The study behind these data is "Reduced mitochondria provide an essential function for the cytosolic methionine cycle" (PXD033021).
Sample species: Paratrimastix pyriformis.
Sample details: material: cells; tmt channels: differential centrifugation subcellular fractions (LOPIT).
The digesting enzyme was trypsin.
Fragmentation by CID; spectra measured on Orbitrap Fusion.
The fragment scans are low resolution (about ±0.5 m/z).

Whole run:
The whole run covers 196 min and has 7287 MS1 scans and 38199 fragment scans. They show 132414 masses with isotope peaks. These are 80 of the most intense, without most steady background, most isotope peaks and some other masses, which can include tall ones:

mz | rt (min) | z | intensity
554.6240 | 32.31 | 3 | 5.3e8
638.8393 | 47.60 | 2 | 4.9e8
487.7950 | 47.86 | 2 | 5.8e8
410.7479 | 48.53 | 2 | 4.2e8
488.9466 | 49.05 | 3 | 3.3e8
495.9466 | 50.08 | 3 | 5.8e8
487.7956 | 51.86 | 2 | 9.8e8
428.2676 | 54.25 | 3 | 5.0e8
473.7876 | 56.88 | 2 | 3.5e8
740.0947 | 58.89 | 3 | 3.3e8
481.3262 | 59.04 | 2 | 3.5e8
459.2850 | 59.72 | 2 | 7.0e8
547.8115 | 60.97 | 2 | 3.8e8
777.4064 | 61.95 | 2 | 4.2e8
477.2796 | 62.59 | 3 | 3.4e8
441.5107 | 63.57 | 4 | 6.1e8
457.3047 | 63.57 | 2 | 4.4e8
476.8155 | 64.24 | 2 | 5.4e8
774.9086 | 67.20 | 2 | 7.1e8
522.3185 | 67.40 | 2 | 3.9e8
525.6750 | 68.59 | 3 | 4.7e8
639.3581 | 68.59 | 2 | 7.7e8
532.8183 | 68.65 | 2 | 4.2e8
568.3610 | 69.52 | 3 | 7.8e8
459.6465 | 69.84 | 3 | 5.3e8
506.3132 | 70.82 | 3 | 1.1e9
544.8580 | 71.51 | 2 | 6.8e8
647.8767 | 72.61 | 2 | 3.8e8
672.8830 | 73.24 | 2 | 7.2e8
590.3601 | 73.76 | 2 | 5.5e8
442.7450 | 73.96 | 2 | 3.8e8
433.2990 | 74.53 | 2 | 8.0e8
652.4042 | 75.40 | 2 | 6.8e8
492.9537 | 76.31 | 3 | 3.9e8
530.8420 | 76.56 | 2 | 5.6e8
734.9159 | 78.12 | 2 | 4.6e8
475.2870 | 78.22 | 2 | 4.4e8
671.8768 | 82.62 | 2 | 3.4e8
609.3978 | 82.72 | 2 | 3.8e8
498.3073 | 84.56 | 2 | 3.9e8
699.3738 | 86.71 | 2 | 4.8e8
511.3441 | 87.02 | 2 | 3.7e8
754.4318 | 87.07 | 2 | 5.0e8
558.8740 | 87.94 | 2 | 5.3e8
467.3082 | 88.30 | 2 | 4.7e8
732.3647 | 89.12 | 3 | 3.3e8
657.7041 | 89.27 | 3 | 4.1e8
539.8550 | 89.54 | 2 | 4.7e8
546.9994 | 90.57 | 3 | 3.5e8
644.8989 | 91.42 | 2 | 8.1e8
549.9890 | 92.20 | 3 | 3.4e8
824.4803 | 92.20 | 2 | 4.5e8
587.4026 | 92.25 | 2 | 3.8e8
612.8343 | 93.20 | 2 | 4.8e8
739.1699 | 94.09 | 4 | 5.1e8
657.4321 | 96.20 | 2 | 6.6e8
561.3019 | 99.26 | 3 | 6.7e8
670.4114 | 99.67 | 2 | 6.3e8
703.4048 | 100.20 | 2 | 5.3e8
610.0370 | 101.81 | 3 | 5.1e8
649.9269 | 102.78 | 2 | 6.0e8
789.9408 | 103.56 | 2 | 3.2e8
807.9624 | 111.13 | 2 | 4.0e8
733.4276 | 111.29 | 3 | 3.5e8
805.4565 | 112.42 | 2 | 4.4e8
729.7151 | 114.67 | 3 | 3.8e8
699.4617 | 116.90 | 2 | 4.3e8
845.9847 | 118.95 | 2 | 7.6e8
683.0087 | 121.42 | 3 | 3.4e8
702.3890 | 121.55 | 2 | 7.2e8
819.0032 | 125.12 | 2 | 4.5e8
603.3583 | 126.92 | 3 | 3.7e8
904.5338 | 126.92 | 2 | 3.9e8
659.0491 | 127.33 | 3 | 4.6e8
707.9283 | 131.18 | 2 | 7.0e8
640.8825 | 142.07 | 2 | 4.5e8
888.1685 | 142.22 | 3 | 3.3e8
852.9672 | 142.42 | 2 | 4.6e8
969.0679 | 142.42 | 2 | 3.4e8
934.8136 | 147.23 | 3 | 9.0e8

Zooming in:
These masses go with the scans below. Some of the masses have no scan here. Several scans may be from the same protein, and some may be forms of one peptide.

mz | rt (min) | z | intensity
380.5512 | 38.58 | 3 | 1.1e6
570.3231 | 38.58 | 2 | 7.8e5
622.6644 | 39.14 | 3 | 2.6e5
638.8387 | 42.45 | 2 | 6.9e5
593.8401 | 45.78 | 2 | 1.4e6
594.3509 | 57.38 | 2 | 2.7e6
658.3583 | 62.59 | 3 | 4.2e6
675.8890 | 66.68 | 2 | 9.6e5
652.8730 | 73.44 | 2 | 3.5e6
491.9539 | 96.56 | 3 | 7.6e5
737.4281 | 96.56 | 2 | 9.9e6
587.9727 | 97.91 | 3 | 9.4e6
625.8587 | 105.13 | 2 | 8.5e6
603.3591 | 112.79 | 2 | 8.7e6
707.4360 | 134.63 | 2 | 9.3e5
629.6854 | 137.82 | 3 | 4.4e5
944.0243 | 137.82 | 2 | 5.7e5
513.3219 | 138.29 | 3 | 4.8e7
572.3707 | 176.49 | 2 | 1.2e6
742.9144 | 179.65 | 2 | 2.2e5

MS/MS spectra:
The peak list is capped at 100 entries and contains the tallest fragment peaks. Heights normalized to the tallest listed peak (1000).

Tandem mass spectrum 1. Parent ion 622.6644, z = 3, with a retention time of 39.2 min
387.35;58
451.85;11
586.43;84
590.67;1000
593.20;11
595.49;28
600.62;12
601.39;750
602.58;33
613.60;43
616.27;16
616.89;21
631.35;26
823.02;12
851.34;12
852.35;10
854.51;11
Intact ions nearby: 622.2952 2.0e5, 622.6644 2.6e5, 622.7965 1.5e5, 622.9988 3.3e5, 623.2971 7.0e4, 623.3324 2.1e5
Top candidate: [+229.1629]-K[+229.1629]ADEAM[+15.9949]DQQVTR, 90%
From: Uncharacterized protein (PAPYR_4969, A0ABQ8UME4)
Ion assignments: 631.35 -> y5, 387.35 -> b3^2, 616.89 -> prec-18^3

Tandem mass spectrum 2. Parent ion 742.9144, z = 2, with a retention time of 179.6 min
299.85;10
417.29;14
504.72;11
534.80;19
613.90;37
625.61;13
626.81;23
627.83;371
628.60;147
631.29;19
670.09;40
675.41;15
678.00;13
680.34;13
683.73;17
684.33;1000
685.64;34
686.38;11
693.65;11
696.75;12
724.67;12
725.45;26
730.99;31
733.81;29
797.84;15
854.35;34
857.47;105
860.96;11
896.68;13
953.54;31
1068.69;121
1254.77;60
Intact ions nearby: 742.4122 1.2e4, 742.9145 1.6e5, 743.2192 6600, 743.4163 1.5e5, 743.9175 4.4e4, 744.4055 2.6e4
Top candidate: [+229.1629]-GLDIPEVDWIV, 99%
From: ATP-dependent RNA helicase (PAPYR_11923, A0ABQ8U2U5)
Ion assignments: 417.29 -> y3, 857.47 -> y7, 725.45 -> b5, 854.35 -> b6, 953.54 -> b7, 1068.69 -> b8, 1254.77 -> b9, 733.81 -> prec-18^2

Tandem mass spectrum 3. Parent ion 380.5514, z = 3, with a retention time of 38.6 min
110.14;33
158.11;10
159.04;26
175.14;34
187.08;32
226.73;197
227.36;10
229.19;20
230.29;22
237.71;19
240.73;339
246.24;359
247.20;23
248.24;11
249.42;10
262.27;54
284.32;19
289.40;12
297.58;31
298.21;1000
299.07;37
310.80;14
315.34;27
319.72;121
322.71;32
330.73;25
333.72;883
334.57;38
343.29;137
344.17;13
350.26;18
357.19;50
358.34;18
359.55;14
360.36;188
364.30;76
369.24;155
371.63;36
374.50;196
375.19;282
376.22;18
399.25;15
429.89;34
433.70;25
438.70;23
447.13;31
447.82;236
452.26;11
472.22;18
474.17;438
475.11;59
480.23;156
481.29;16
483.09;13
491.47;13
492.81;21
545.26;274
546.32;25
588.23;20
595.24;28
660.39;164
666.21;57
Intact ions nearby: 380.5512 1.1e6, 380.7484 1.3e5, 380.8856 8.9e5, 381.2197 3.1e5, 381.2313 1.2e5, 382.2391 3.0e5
Top candidate: [+229.1629]-IHDAVEAR, 99%
From: Uncharacterized protein (PAPYR_4969, A0ABQ8UME4)
Ion assignments: 175.14 -> y1, 246.24 -> y2, 375.19 -> y3, 474.17 -> y4, 545.26 -> y5, 660.39 -> y6, 330.73 -> y6^2, 343.29 -> b1, 480.23 -> b2, 240.73 -> b2^2, 595.24 -> b3, 298.21 -> b3^2, 333.72 -> b4^2, 447.82 -> b6^2, 357.19 -> y3-18, 315.34 -> a1, 110.14 -> Imm-H, 358.34 -> y3-18 M+1, 376.22 -> y3 M+1, 475.11 -> y4 M+1, 481.29 -> b2 M+1, 546.32 -> y5 M+1

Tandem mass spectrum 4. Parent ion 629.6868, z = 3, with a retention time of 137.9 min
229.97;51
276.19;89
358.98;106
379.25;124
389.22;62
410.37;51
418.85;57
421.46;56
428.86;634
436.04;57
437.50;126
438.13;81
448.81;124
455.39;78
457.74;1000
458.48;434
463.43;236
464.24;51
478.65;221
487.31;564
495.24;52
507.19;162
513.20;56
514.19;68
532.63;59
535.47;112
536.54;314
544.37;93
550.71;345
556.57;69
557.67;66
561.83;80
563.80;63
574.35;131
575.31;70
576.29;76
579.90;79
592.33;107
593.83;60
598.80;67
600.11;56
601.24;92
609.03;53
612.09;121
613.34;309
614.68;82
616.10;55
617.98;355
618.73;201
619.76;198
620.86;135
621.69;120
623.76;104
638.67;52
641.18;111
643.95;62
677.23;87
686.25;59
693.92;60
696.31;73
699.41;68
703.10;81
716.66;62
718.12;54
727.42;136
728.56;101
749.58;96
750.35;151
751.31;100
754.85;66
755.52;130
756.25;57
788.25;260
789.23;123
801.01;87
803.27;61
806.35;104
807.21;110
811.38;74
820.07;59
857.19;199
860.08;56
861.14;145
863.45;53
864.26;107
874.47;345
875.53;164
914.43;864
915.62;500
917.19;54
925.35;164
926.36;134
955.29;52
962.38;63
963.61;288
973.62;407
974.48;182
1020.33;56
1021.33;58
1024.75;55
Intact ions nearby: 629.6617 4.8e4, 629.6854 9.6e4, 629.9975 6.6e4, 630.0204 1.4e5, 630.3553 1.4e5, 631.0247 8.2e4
Top candidate: [+229.1629]-ADLPTFVPVEEALTR, 90%
From: Small GTP-binding protein domain (PAPYR_4866, A0ABQ8UJA3)
Ion assignments: 276.19 -> y2, 389.22 -> y3, 914.43 -> y8, 457.74 -> y8^2, 507.19 -> y9^2, 727.42 -> b5, 874.47 -> b6, 973.62 -> b7, 487.31 -> b7^2, 806.35 -> b13^2, 857.19 -> b14^2, 623.76 -> prec-18^3, 875.53 -> b6 M+1, 915.62 -> y8 M+1, 974.48 -> b7 M+1

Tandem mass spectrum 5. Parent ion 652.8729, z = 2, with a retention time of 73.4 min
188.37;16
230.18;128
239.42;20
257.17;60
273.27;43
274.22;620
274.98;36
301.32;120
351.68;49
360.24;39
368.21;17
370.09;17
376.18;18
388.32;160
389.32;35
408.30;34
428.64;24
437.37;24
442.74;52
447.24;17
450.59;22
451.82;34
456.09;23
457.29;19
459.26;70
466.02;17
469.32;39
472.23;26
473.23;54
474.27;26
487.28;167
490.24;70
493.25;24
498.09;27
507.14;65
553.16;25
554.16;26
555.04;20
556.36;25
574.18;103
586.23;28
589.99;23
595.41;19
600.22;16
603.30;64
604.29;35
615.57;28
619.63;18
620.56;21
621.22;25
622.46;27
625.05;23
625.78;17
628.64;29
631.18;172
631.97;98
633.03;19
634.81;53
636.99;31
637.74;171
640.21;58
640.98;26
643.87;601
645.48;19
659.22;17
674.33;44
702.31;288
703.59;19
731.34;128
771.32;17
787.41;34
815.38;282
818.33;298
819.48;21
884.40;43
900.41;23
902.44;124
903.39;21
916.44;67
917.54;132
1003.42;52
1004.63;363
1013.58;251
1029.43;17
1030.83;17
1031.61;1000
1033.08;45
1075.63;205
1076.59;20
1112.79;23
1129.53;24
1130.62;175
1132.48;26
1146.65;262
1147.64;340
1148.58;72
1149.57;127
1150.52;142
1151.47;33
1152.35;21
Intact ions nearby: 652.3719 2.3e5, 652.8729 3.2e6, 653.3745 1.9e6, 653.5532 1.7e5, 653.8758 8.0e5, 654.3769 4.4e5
Top candidate: [+229.1629]-ASVSGALSEVR, 99%
From: Uncharacterized protein (PAPYR_4969, A0ABQ8UME4)
Ion assignments: 274.22 -> y2, 490.24 -> y4, 731.34 -> y7, 818.33 -> y8, 917.54 -> y9, 1004.63 -> y10, 301.32 -> b1, 388.32 -> b2, 487.28 -> b3, 574.18 -> b4, 631.18 -> b5, 702.31 -> b6, 815.38 -> b7, 902.44 -> b8, 1031.61 -> b9, 1130.62 -> b10, 257.17 -> y2-17, 472.23 -> y4-18, 473.23 -> y4-17, 586.23 -> y5-17, 900.41 -> y9-17, 469.32 -> b3-18, 556.36 -> b4-18, 884.40 -> b8-18, 1013.58 -> b9-18, 273.27 -> a1, 360.24 -> a2, 643.87 -> prec-18^2, 389.32 -> b2 M+1, 819.48 -> y8 M+1, 903.39 -> b8 M+1

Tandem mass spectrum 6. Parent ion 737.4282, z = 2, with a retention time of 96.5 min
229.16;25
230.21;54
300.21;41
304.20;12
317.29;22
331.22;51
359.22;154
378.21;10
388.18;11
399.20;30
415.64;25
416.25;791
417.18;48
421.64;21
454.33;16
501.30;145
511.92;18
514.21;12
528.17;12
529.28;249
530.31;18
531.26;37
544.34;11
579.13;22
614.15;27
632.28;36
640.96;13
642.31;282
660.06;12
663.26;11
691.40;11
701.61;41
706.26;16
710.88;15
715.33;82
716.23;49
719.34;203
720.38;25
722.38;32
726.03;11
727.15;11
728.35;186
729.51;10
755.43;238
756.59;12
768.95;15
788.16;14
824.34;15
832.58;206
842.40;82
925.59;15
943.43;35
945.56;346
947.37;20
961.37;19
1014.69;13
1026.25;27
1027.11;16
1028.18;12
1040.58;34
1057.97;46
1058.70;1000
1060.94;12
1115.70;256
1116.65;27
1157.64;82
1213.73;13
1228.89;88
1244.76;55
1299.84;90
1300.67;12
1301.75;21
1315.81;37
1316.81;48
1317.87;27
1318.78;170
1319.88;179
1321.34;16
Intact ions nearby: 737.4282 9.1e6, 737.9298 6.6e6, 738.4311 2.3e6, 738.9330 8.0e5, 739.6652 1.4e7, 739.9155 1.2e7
Top candidate: [+229.1629]-EGILLSTDVAAR, 99%
From: ATP-dependent RNA helicase (PAPYR_11923, A0ABQ8U2U5)
Ion assignments: 317.29 -> y3, 531.26 -> y5, 632.28 -> y6, 719.34 -> y7, 832.58 -> y8, 945.56 -> y9, 1058.70 -> y10, 1115.70 -> y11, 359.22 -> b1, 529.28 -> b3, 642.31 -> b4, 755.43 -> b5, 842.40 -> b6, 943.43 -> b7, 1157.64 -> b9, 1228.89 -> b10, 1299.84 -> b11, 229.16 -> y2-17, 300.21 -> y3-17, 331.22 -> a1, 501.30 -> a3, 416.25 -> y4 or b2, 728.35 -> prec-18^2, 530.31 -> b3 M+1, 720.38 -> y7 M+1, 756.59 -> b5 M+1, 1116.65 -> y11 M+1, 1300.67 -> b11 M+1

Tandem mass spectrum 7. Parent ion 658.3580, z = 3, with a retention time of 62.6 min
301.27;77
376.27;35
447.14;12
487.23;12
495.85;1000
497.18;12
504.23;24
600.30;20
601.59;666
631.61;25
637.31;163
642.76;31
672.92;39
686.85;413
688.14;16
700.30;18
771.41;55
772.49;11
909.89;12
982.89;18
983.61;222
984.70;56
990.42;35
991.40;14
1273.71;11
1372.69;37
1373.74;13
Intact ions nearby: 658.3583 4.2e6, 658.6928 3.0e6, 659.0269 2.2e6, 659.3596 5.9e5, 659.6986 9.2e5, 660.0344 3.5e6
Top candidate: [+229.1629]-RGGGGGFGDPDAVPQK[+229.1629], 90%
From: ATP-dependent RNA helicase (PAPYR_11923, A0ABQ8U2U5)
Ion assignments: 376.27 -> y1, 504.23 -> y2, 301.27 -> y3^2, 771.41 -> y5, 983.61 -> y7, 990.42 -> b9, 495.85 -> b9^2, 1273.71 -> b12, 637.31 -> b12^2, 1372.69 -> b13, 686.85 -> b13^2, 642.76 -> y10-18^2, 601.59 -> y3 or b11^2, 772.49 -> y5 M+1, 984.70 -> y7 M+1, 991.40 -> b9 M+1, 1373.74 -> b13 M+1

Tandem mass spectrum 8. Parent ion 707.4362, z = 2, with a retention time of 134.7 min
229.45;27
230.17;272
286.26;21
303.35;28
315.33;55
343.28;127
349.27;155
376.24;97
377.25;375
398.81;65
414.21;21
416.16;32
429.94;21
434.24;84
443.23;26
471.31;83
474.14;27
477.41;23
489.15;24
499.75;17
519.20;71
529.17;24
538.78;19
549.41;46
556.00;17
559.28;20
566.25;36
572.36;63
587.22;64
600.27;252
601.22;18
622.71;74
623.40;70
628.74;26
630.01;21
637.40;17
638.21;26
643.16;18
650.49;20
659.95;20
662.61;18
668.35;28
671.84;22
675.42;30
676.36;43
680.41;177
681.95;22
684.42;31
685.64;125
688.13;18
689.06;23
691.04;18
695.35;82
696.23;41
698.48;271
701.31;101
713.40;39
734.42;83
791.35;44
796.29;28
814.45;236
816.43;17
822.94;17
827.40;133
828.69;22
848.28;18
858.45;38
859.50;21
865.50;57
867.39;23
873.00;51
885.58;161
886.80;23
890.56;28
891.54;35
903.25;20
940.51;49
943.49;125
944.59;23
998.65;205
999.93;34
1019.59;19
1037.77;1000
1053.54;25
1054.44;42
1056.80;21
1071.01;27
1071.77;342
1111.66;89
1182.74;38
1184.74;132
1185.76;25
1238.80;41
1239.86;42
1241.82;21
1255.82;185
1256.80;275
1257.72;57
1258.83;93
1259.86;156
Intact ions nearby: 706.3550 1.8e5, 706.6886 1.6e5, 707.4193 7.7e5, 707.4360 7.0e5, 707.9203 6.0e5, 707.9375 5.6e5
Top candidate: [+229.1629]-IQEITALIAGR, 99%
From: Uncharacterized protein (PAPYR_4969, A0ABQ8UME4)
Ion assignments: 416.16 -> y4, 529.17 -> y5, 701.31 -> y7, 943.49 -> y9, 1071.77 -> y10, 343.28 -> b1, 471.31 -> b2, 713.40 -> b4, 885.58 -> b6, 998.65 -> b7, 1111.66 -> b8, 1182.74 -> b9, 1239.86 -> b10, 684.42 -> y7-17, 1053.54 -> y10-18, 695.35 -> b4-18, 867.39 -> b6-18, 315.33 -> a1, 443.23 -> a2, 572.36 -> a3, 600.27 -> b3 or y6, 814.45 -> y8 or b5, 698.48 -> prec-18^2, 696.23 -> b4-18 M+1, 944.59 -> y9 M+1

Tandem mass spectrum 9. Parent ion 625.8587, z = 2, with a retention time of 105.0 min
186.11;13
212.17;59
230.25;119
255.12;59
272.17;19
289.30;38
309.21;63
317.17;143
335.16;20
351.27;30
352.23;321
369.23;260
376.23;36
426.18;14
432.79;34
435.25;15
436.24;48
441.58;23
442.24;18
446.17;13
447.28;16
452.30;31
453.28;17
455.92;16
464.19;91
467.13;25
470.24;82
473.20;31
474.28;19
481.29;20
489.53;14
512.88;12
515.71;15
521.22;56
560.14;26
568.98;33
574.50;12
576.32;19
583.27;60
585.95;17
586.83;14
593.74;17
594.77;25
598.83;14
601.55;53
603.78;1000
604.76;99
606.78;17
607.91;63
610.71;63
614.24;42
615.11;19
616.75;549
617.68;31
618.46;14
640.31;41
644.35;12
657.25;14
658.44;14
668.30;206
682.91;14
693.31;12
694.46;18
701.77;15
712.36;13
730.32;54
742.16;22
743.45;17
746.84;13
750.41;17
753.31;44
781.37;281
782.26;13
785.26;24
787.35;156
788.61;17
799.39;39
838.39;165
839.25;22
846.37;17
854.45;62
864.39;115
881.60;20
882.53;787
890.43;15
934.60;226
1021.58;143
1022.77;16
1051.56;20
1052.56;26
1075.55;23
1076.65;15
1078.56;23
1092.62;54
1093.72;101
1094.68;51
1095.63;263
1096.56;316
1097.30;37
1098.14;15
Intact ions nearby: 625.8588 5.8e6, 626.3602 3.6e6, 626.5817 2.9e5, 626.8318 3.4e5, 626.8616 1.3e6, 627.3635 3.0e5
Top candidate: [+229.1629]-SFGFLTPPR, 99%
From: ATP-dependent RNA helicase (PAPYR_11923, A0ABQ8U2U5)
Ion assignments: 369.23 -> y3, 470.24 -> y4, 583.27 -> y5, 730.32 -> y6, 787.35 -> y7, 934.60 -> y8, 317.17 -> b1, 464.19 -> b2, 521.22 -> b3, 668.30 -> b4, 781.37 -> b5, 882.53 -> b6, 255.12 -> y2-17, 351.27 -> y3-18, 352.23 -> y3-17, 452.30 -> y4-18, 864.39 -> b6-18, 289.30 -> a1, 436.24 -> a2, 640.31 -> a4, 854.45 -> a6, 616.75 -> prec-18^2, 782.26 -> b5 M+1

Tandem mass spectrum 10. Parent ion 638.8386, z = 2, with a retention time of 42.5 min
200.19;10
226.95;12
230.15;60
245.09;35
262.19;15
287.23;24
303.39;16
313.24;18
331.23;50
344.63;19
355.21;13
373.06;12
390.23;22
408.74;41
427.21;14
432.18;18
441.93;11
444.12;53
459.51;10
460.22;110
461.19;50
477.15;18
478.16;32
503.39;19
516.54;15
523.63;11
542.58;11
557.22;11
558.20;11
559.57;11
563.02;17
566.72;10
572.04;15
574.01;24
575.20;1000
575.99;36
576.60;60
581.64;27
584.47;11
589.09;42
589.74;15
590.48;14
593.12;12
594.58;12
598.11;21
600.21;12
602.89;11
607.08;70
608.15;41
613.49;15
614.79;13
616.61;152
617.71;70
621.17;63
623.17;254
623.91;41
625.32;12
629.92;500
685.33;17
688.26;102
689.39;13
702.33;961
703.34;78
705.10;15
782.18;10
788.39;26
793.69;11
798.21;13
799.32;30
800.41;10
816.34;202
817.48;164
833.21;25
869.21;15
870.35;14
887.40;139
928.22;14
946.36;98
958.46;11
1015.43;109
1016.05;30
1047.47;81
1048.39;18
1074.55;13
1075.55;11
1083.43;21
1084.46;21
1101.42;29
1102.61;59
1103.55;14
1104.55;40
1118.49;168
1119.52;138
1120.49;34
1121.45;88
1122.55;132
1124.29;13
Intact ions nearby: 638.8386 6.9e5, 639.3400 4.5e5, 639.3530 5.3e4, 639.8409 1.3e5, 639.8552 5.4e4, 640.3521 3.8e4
Top candidate: [+229.1629]-TEDLQAQSR, 99%
From: Uncharacterized protein (PAPYR_4969, A0ABQ8UME4)
Ion assignments: 390.23 -> y3, 702.33 -> y6, 946.36 -> y8, 331.23 -> b1, 460.22 -> b2, 575.20 -> b3, 688.26 -> b4, 816.34 -> b5, 887.40 -> b6, 1015.43 -> b7, 1102.61 -> b8, 245.09 -> y2-17, 444.12 -> y4-17, 788.39 -> a5, 629.92 -> prec-18^2, 689.39 -> b4 M+1, 703.34 -> y6 M+1, 1103.55 -> b8 M+1

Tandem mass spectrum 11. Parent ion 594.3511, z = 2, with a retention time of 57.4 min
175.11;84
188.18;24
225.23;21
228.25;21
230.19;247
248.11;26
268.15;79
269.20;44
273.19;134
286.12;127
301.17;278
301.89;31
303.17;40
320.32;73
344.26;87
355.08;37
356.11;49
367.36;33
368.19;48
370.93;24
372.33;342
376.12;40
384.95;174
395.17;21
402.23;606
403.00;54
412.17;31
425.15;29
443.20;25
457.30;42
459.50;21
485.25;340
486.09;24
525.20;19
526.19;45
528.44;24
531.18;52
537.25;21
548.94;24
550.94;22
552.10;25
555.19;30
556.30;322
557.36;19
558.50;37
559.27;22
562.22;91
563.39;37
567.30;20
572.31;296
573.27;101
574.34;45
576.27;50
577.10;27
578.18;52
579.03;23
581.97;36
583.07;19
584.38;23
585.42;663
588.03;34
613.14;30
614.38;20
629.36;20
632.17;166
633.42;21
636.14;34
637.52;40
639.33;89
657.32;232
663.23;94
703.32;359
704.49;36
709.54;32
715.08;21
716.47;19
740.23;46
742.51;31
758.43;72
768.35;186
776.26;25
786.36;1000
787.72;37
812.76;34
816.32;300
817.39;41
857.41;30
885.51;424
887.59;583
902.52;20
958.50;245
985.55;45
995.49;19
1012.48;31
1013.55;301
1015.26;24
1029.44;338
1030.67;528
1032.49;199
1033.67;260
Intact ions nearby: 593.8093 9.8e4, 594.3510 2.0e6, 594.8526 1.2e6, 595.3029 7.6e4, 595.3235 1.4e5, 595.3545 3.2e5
Top candidate: [+229.1629]-AALATEVQR, 99%
From: Uncharacterized protein (PAPYR_4969, A0ABQ8UME4)
Ion assignments: 175.11 -> y1, 303.17 -> y2, 402.23 -> y3, 531.18 -> y4, 632.17 -> y5, 703.32 -> y6, 816.32 -> y7, 887.59 -> y8, 301.17 -> b1, 372.33 -> b2, 485.25 -> b3, 556.30 -> b4, 657.32 -> b5, 786.36 -> b6, 885.51 -> b7, 1013.55 -> b8, 286.12 -> y2-17, 639.33 -> b5-18, 768.35 -> b6-18, 995.49 -> b8-18, 273.19 -> a1, 344.26 -> a2, 457.30 -> a3, 629.36 -> a5, 758.43 -> a6, 985.55 -> a8, 585.42 -> prec-18^2, 486.09 -> b3 M+1, 557.36 -> b4 M+1, 704.49 -> y6 M+1, 817.39 -> y7 M+1

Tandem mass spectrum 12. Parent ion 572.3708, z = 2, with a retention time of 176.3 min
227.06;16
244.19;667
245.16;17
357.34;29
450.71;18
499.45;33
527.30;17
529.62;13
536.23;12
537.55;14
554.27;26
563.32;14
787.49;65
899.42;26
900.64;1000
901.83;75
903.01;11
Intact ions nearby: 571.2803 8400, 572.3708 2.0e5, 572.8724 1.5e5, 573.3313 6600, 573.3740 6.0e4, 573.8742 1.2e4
Top candidate: [+229.1629]-ALLFLLPQ, 75%
From: ATP-dependent RNA helicase (PAPYR_11923, A0ABQ8U2U5), if the peptide is right
Ion assignments: 244.19 -> y2, 357.34 -> y3, 787.49 -> b5, 900.64 -> b6, 499.45 -> a3, 901.83 -> b6 M+1

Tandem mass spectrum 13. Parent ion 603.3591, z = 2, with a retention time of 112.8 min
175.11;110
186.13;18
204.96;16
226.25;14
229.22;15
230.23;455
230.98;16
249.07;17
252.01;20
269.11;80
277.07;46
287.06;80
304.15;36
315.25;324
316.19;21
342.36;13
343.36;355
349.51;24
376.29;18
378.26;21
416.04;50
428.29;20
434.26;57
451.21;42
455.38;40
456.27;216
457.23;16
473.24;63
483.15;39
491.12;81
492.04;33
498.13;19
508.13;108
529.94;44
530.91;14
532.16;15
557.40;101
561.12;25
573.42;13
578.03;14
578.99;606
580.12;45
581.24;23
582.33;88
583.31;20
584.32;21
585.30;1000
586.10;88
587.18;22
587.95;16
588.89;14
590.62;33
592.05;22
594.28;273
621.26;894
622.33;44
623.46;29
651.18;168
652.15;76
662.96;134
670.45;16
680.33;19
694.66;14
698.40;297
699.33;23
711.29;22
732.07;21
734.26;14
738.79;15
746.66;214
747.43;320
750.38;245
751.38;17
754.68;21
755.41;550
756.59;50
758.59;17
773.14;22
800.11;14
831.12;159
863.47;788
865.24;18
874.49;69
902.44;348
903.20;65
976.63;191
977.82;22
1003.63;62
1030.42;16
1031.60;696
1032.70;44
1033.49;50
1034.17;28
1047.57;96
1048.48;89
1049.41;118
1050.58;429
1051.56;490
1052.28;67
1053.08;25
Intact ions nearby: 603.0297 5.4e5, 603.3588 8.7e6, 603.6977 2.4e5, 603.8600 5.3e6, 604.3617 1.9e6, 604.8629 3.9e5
Top candidate: [+229.1629]-ILEIGFER, 99%
From: ATP-dependent RNA helicase (PAPYR_11923, A0ABQ8U2U5)
Ion assignments: 175.11 -> y1, 304.15 -> y2, 451.21 -> y3, 508.13 -> y4, 621.26 -> y5, 750.38 -> y6, 863.47 -> y7, 343.36 -> b1, 456.27 -> b2, 585.30 -> b3, 698.40 -> b4, 755.41 -> b5, 902.44 -> b6, 1031.60 -> b7, 287.06 -> y2-17, 491.12 -> y4-17, 315.25 -> a1, 557.40 -> a3, 874.49 -> a6, 594.28 -> prec-18^2, 457.23 -> b2 M+1, 492.04 -> y4-17 M+1, 586.10 -> b3 M+1, 622.33 -> y5 M+1, 699.33 -> b4 M+1, 751.38 -> y6 M+1, 756.59 -> b5 M+1, 1032.70 -> b7 M+1

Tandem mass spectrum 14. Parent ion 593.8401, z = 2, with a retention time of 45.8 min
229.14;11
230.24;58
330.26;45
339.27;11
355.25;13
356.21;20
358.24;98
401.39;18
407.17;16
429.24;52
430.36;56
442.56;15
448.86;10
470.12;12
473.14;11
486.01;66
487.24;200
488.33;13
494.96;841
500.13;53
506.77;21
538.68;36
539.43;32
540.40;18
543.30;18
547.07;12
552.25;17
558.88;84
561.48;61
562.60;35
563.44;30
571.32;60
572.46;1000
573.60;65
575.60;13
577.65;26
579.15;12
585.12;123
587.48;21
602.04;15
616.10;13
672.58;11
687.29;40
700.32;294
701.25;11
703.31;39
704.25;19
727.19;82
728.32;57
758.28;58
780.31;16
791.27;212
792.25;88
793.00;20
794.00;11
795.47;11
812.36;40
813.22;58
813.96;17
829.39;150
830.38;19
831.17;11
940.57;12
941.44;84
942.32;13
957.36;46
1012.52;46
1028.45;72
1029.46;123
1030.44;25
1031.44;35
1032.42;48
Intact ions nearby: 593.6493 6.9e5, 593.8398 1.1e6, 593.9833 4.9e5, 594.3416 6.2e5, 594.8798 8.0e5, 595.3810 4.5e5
Top candidate: [+229.1629]-QAAAELQAR, 99%
From: Uncharacterized protein (PAPYR_4969, A0ABQ8UME4)
Ion assignments: 487.24 -> y4, 687.29 -> y6, 758.28 -> y7, 829.39 -> y8, 358.24 -> b1, 429.24 -> b2, 500.13 -> b3, 571.32 -> b4, 700.32 -> b5, 941.44 -> b7, 1012.52 -> b8, 812.36 -> y8-17, 330.26 -> a1, 585.12 -> prec-18^2, 488.33 -> y4 M+1, 701.25 -> b5 M+1, 830.38 -> y8 M+1, 942.32 -> b7 M+1

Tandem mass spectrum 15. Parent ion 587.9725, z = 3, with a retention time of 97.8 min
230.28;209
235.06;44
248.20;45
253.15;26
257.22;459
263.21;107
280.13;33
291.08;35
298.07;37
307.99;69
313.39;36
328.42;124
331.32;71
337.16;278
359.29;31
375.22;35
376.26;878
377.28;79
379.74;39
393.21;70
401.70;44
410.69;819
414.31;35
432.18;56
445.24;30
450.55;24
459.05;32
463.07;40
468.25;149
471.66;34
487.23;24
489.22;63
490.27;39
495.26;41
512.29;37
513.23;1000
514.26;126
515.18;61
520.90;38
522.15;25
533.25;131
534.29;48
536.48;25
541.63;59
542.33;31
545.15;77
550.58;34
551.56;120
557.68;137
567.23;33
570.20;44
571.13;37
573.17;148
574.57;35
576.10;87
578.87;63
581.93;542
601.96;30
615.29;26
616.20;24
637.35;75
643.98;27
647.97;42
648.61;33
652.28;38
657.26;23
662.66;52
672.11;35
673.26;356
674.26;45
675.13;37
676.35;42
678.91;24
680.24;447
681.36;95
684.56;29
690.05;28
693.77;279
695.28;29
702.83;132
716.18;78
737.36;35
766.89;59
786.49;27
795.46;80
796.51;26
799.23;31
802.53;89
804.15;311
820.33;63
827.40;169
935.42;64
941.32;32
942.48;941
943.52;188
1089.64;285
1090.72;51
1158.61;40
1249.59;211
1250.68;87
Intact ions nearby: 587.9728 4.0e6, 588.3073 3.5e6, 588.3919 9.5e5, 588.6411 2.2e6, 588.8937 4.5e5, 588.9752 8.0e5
Top candidate: [+229.1629]-TTTFFDFC[+57.0215]HK[+229.1629], 99%
From: ATP-dependent RNA helicase (PAPYR_11923, A0ABQ8U2U5)
Ion assignments: 376.26 -> y1, 513.23 -> y2, 257.22 -> y2^2, 673.26 -> y3, 337.16 -> y3^2, 820.33 -> y4, 935.42 -> y5, 468.25 -> y5^2, 615.29 -> y7^2, 331.32 -> b1, 432.18 -> b2, 533.25 -> b3, 680.24 -> b4, 827.40 -> b5, 942.48 -> b6, 1089.64 -> b7, 1249.59 -> b8, 693.77 -> b9^2, 410.69 -> y7^3 or y4^2, 581.93 -> prec-18^3, 377.28 -> y1 M+1, 514.26 -> y2 M+1, 534.29 -> b3 M+1, 674.26 -> y3 M+1, 681.36 -> b4 M+1, 943.52 -> b6 M+1, 1090.72 -> b7 M+1, 1250.68 -> b8 M+1

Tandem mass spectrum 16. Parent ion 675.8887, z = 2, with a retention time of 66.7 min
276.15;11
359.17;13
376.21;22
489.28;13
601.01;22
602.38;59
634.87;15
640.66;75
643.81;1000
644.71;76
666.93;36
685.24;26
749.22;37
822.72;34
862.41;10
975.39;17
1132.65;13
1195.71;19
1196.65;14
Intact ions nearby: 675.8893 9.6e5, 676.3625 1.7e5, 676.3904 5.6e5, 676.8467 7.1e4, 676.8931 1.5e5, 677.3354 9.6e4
Top candidate: [+229.1629]-EM[+15.9949]QDIIK[+229.1629], 90%
From: ATP-dependent RNA helicase (PAPYR_11923, A0ABQ8U2U5)
Ion assignments: 376.21 -> y1, 489.28 -> y2, 602.38 -> y3, 749.22 -> b4, 862.41 -> b5, 666.93 -> prec-18^2

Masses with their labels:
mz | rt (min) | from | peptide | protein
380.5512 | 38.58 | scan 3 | [+229.1629]-IHDAVEAR | Uncharacterized protein (A0ABQ8UME4)
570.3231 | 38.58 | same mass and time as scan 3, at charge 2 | [+229.1629]-IHDAVEAR | Uncharacterized protein (A0ABQ8UME4)
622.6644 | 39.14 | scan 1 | [+229.1629]-K[+229.1629]ADEAM[+15.9949]DQQVTR | Uncharacterized protein (A0ABQ8UME4)
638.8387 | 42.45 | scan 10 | [+229.1629]-TEDLQAQSR | Uncharacterized protein (A0ABQ8UME4)
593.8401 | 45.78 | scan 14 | [+229.1629]-QAAAELQAR | Uncharacterized protein (A0ABQ8UME4)
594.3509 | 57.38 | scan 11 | [+229.1629]-AALATEVQR | Uncharacterized protein (A0ABQ8UME4)
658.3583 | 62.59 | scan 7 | [+229.1629]-RGGGGGFGDPDAVPQK[+229.1629] | ATP-dependent RNA helicase (A0ABQ8U2U5)
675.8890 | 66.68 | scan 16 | [+229.1629]-EM[+15.9949]QDIIK[+229.1629] | ATP-dependent RNA helicase (A0ABQ8U2U5)
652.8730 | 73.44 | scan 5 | [+229.1629]-ASVSGALSEVR | Uncharacterized protein (A0ABQ8UME4)
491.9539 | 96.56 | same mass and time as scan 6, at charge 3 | [+229.1629]-EGILLSTDVAAR | ATP-dependent RNA helicase (A0ABQ8U2U5)
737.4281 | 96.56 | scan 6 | [+229.1629]-EGILLSTDVAAR | ATP-dependent RNA helicase (A0ABQ8U2U5)
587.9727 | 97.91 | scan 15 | [+229.1629]-TTTFFDFC[+57.0215]HK[+229.1629] | ATP-dependent RNA helicase (A0ABQ8U2U5)
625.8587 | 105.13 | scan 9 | [+229.1629]-SFGFLTPPR | ATP-dependent RNA helicase (A0ABQ8U2U5)
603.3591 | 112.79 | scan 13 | [+229.1629]-ILEIGFER | ATP-dependent RNA helicase (A0ABQ8U2U5)
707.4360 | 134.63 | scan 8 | [+229.1629]-IQEITALIAGR | Uncharacterized protein (A0ABQ8UME4)
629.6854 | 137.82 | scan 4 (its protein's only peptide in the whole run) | [+229.1629]-ADLPTFVPVEEALTR | Small GTP-binding protein domain (A0ABQ8UJA3) (rests on one peptide)
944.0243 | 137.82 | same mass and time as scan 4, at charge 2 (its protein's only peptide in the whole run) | [+229.1629]-ADLPTFVPVEEALTR | Small GTP-binding protein domain (A0ABQ8UJA3) (rests on one peptide)
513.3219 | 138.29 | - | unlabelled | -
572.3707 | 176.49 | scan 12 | [+229.1629]-ALLFLLPQ (uncertain) | ATP-dependent RNA helicase (A0ABQ8U2U5), if the peptide is right
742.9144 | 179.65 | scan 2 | [+229.1629]-GLDIPEVDWIV | ATP-dependent RNA helicase (A0ABQ8U2U5)

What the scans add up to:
- Scans 1, 3, 5, 8, 10, 11 and 14: 7 peptides of Uncharacterized protein (PAPYR_4969, A0ABQ8UME4). These scans cover residues 607-614, 852-860, 922-932, 986-1003, 1018-1029 and 1143-1153 of its 1233 residues.
- Scans 2, 6, 7, 9, 13, 15 and 16: 7 peptides of ATP-dependent RNA helicase (PAPYR_11923, A0ABQ8U2U5). These scans cover residues 4-18, 117-126, 128-150, 264-272 and 287-302 of its 352 residues. Scan 12 may belong here too.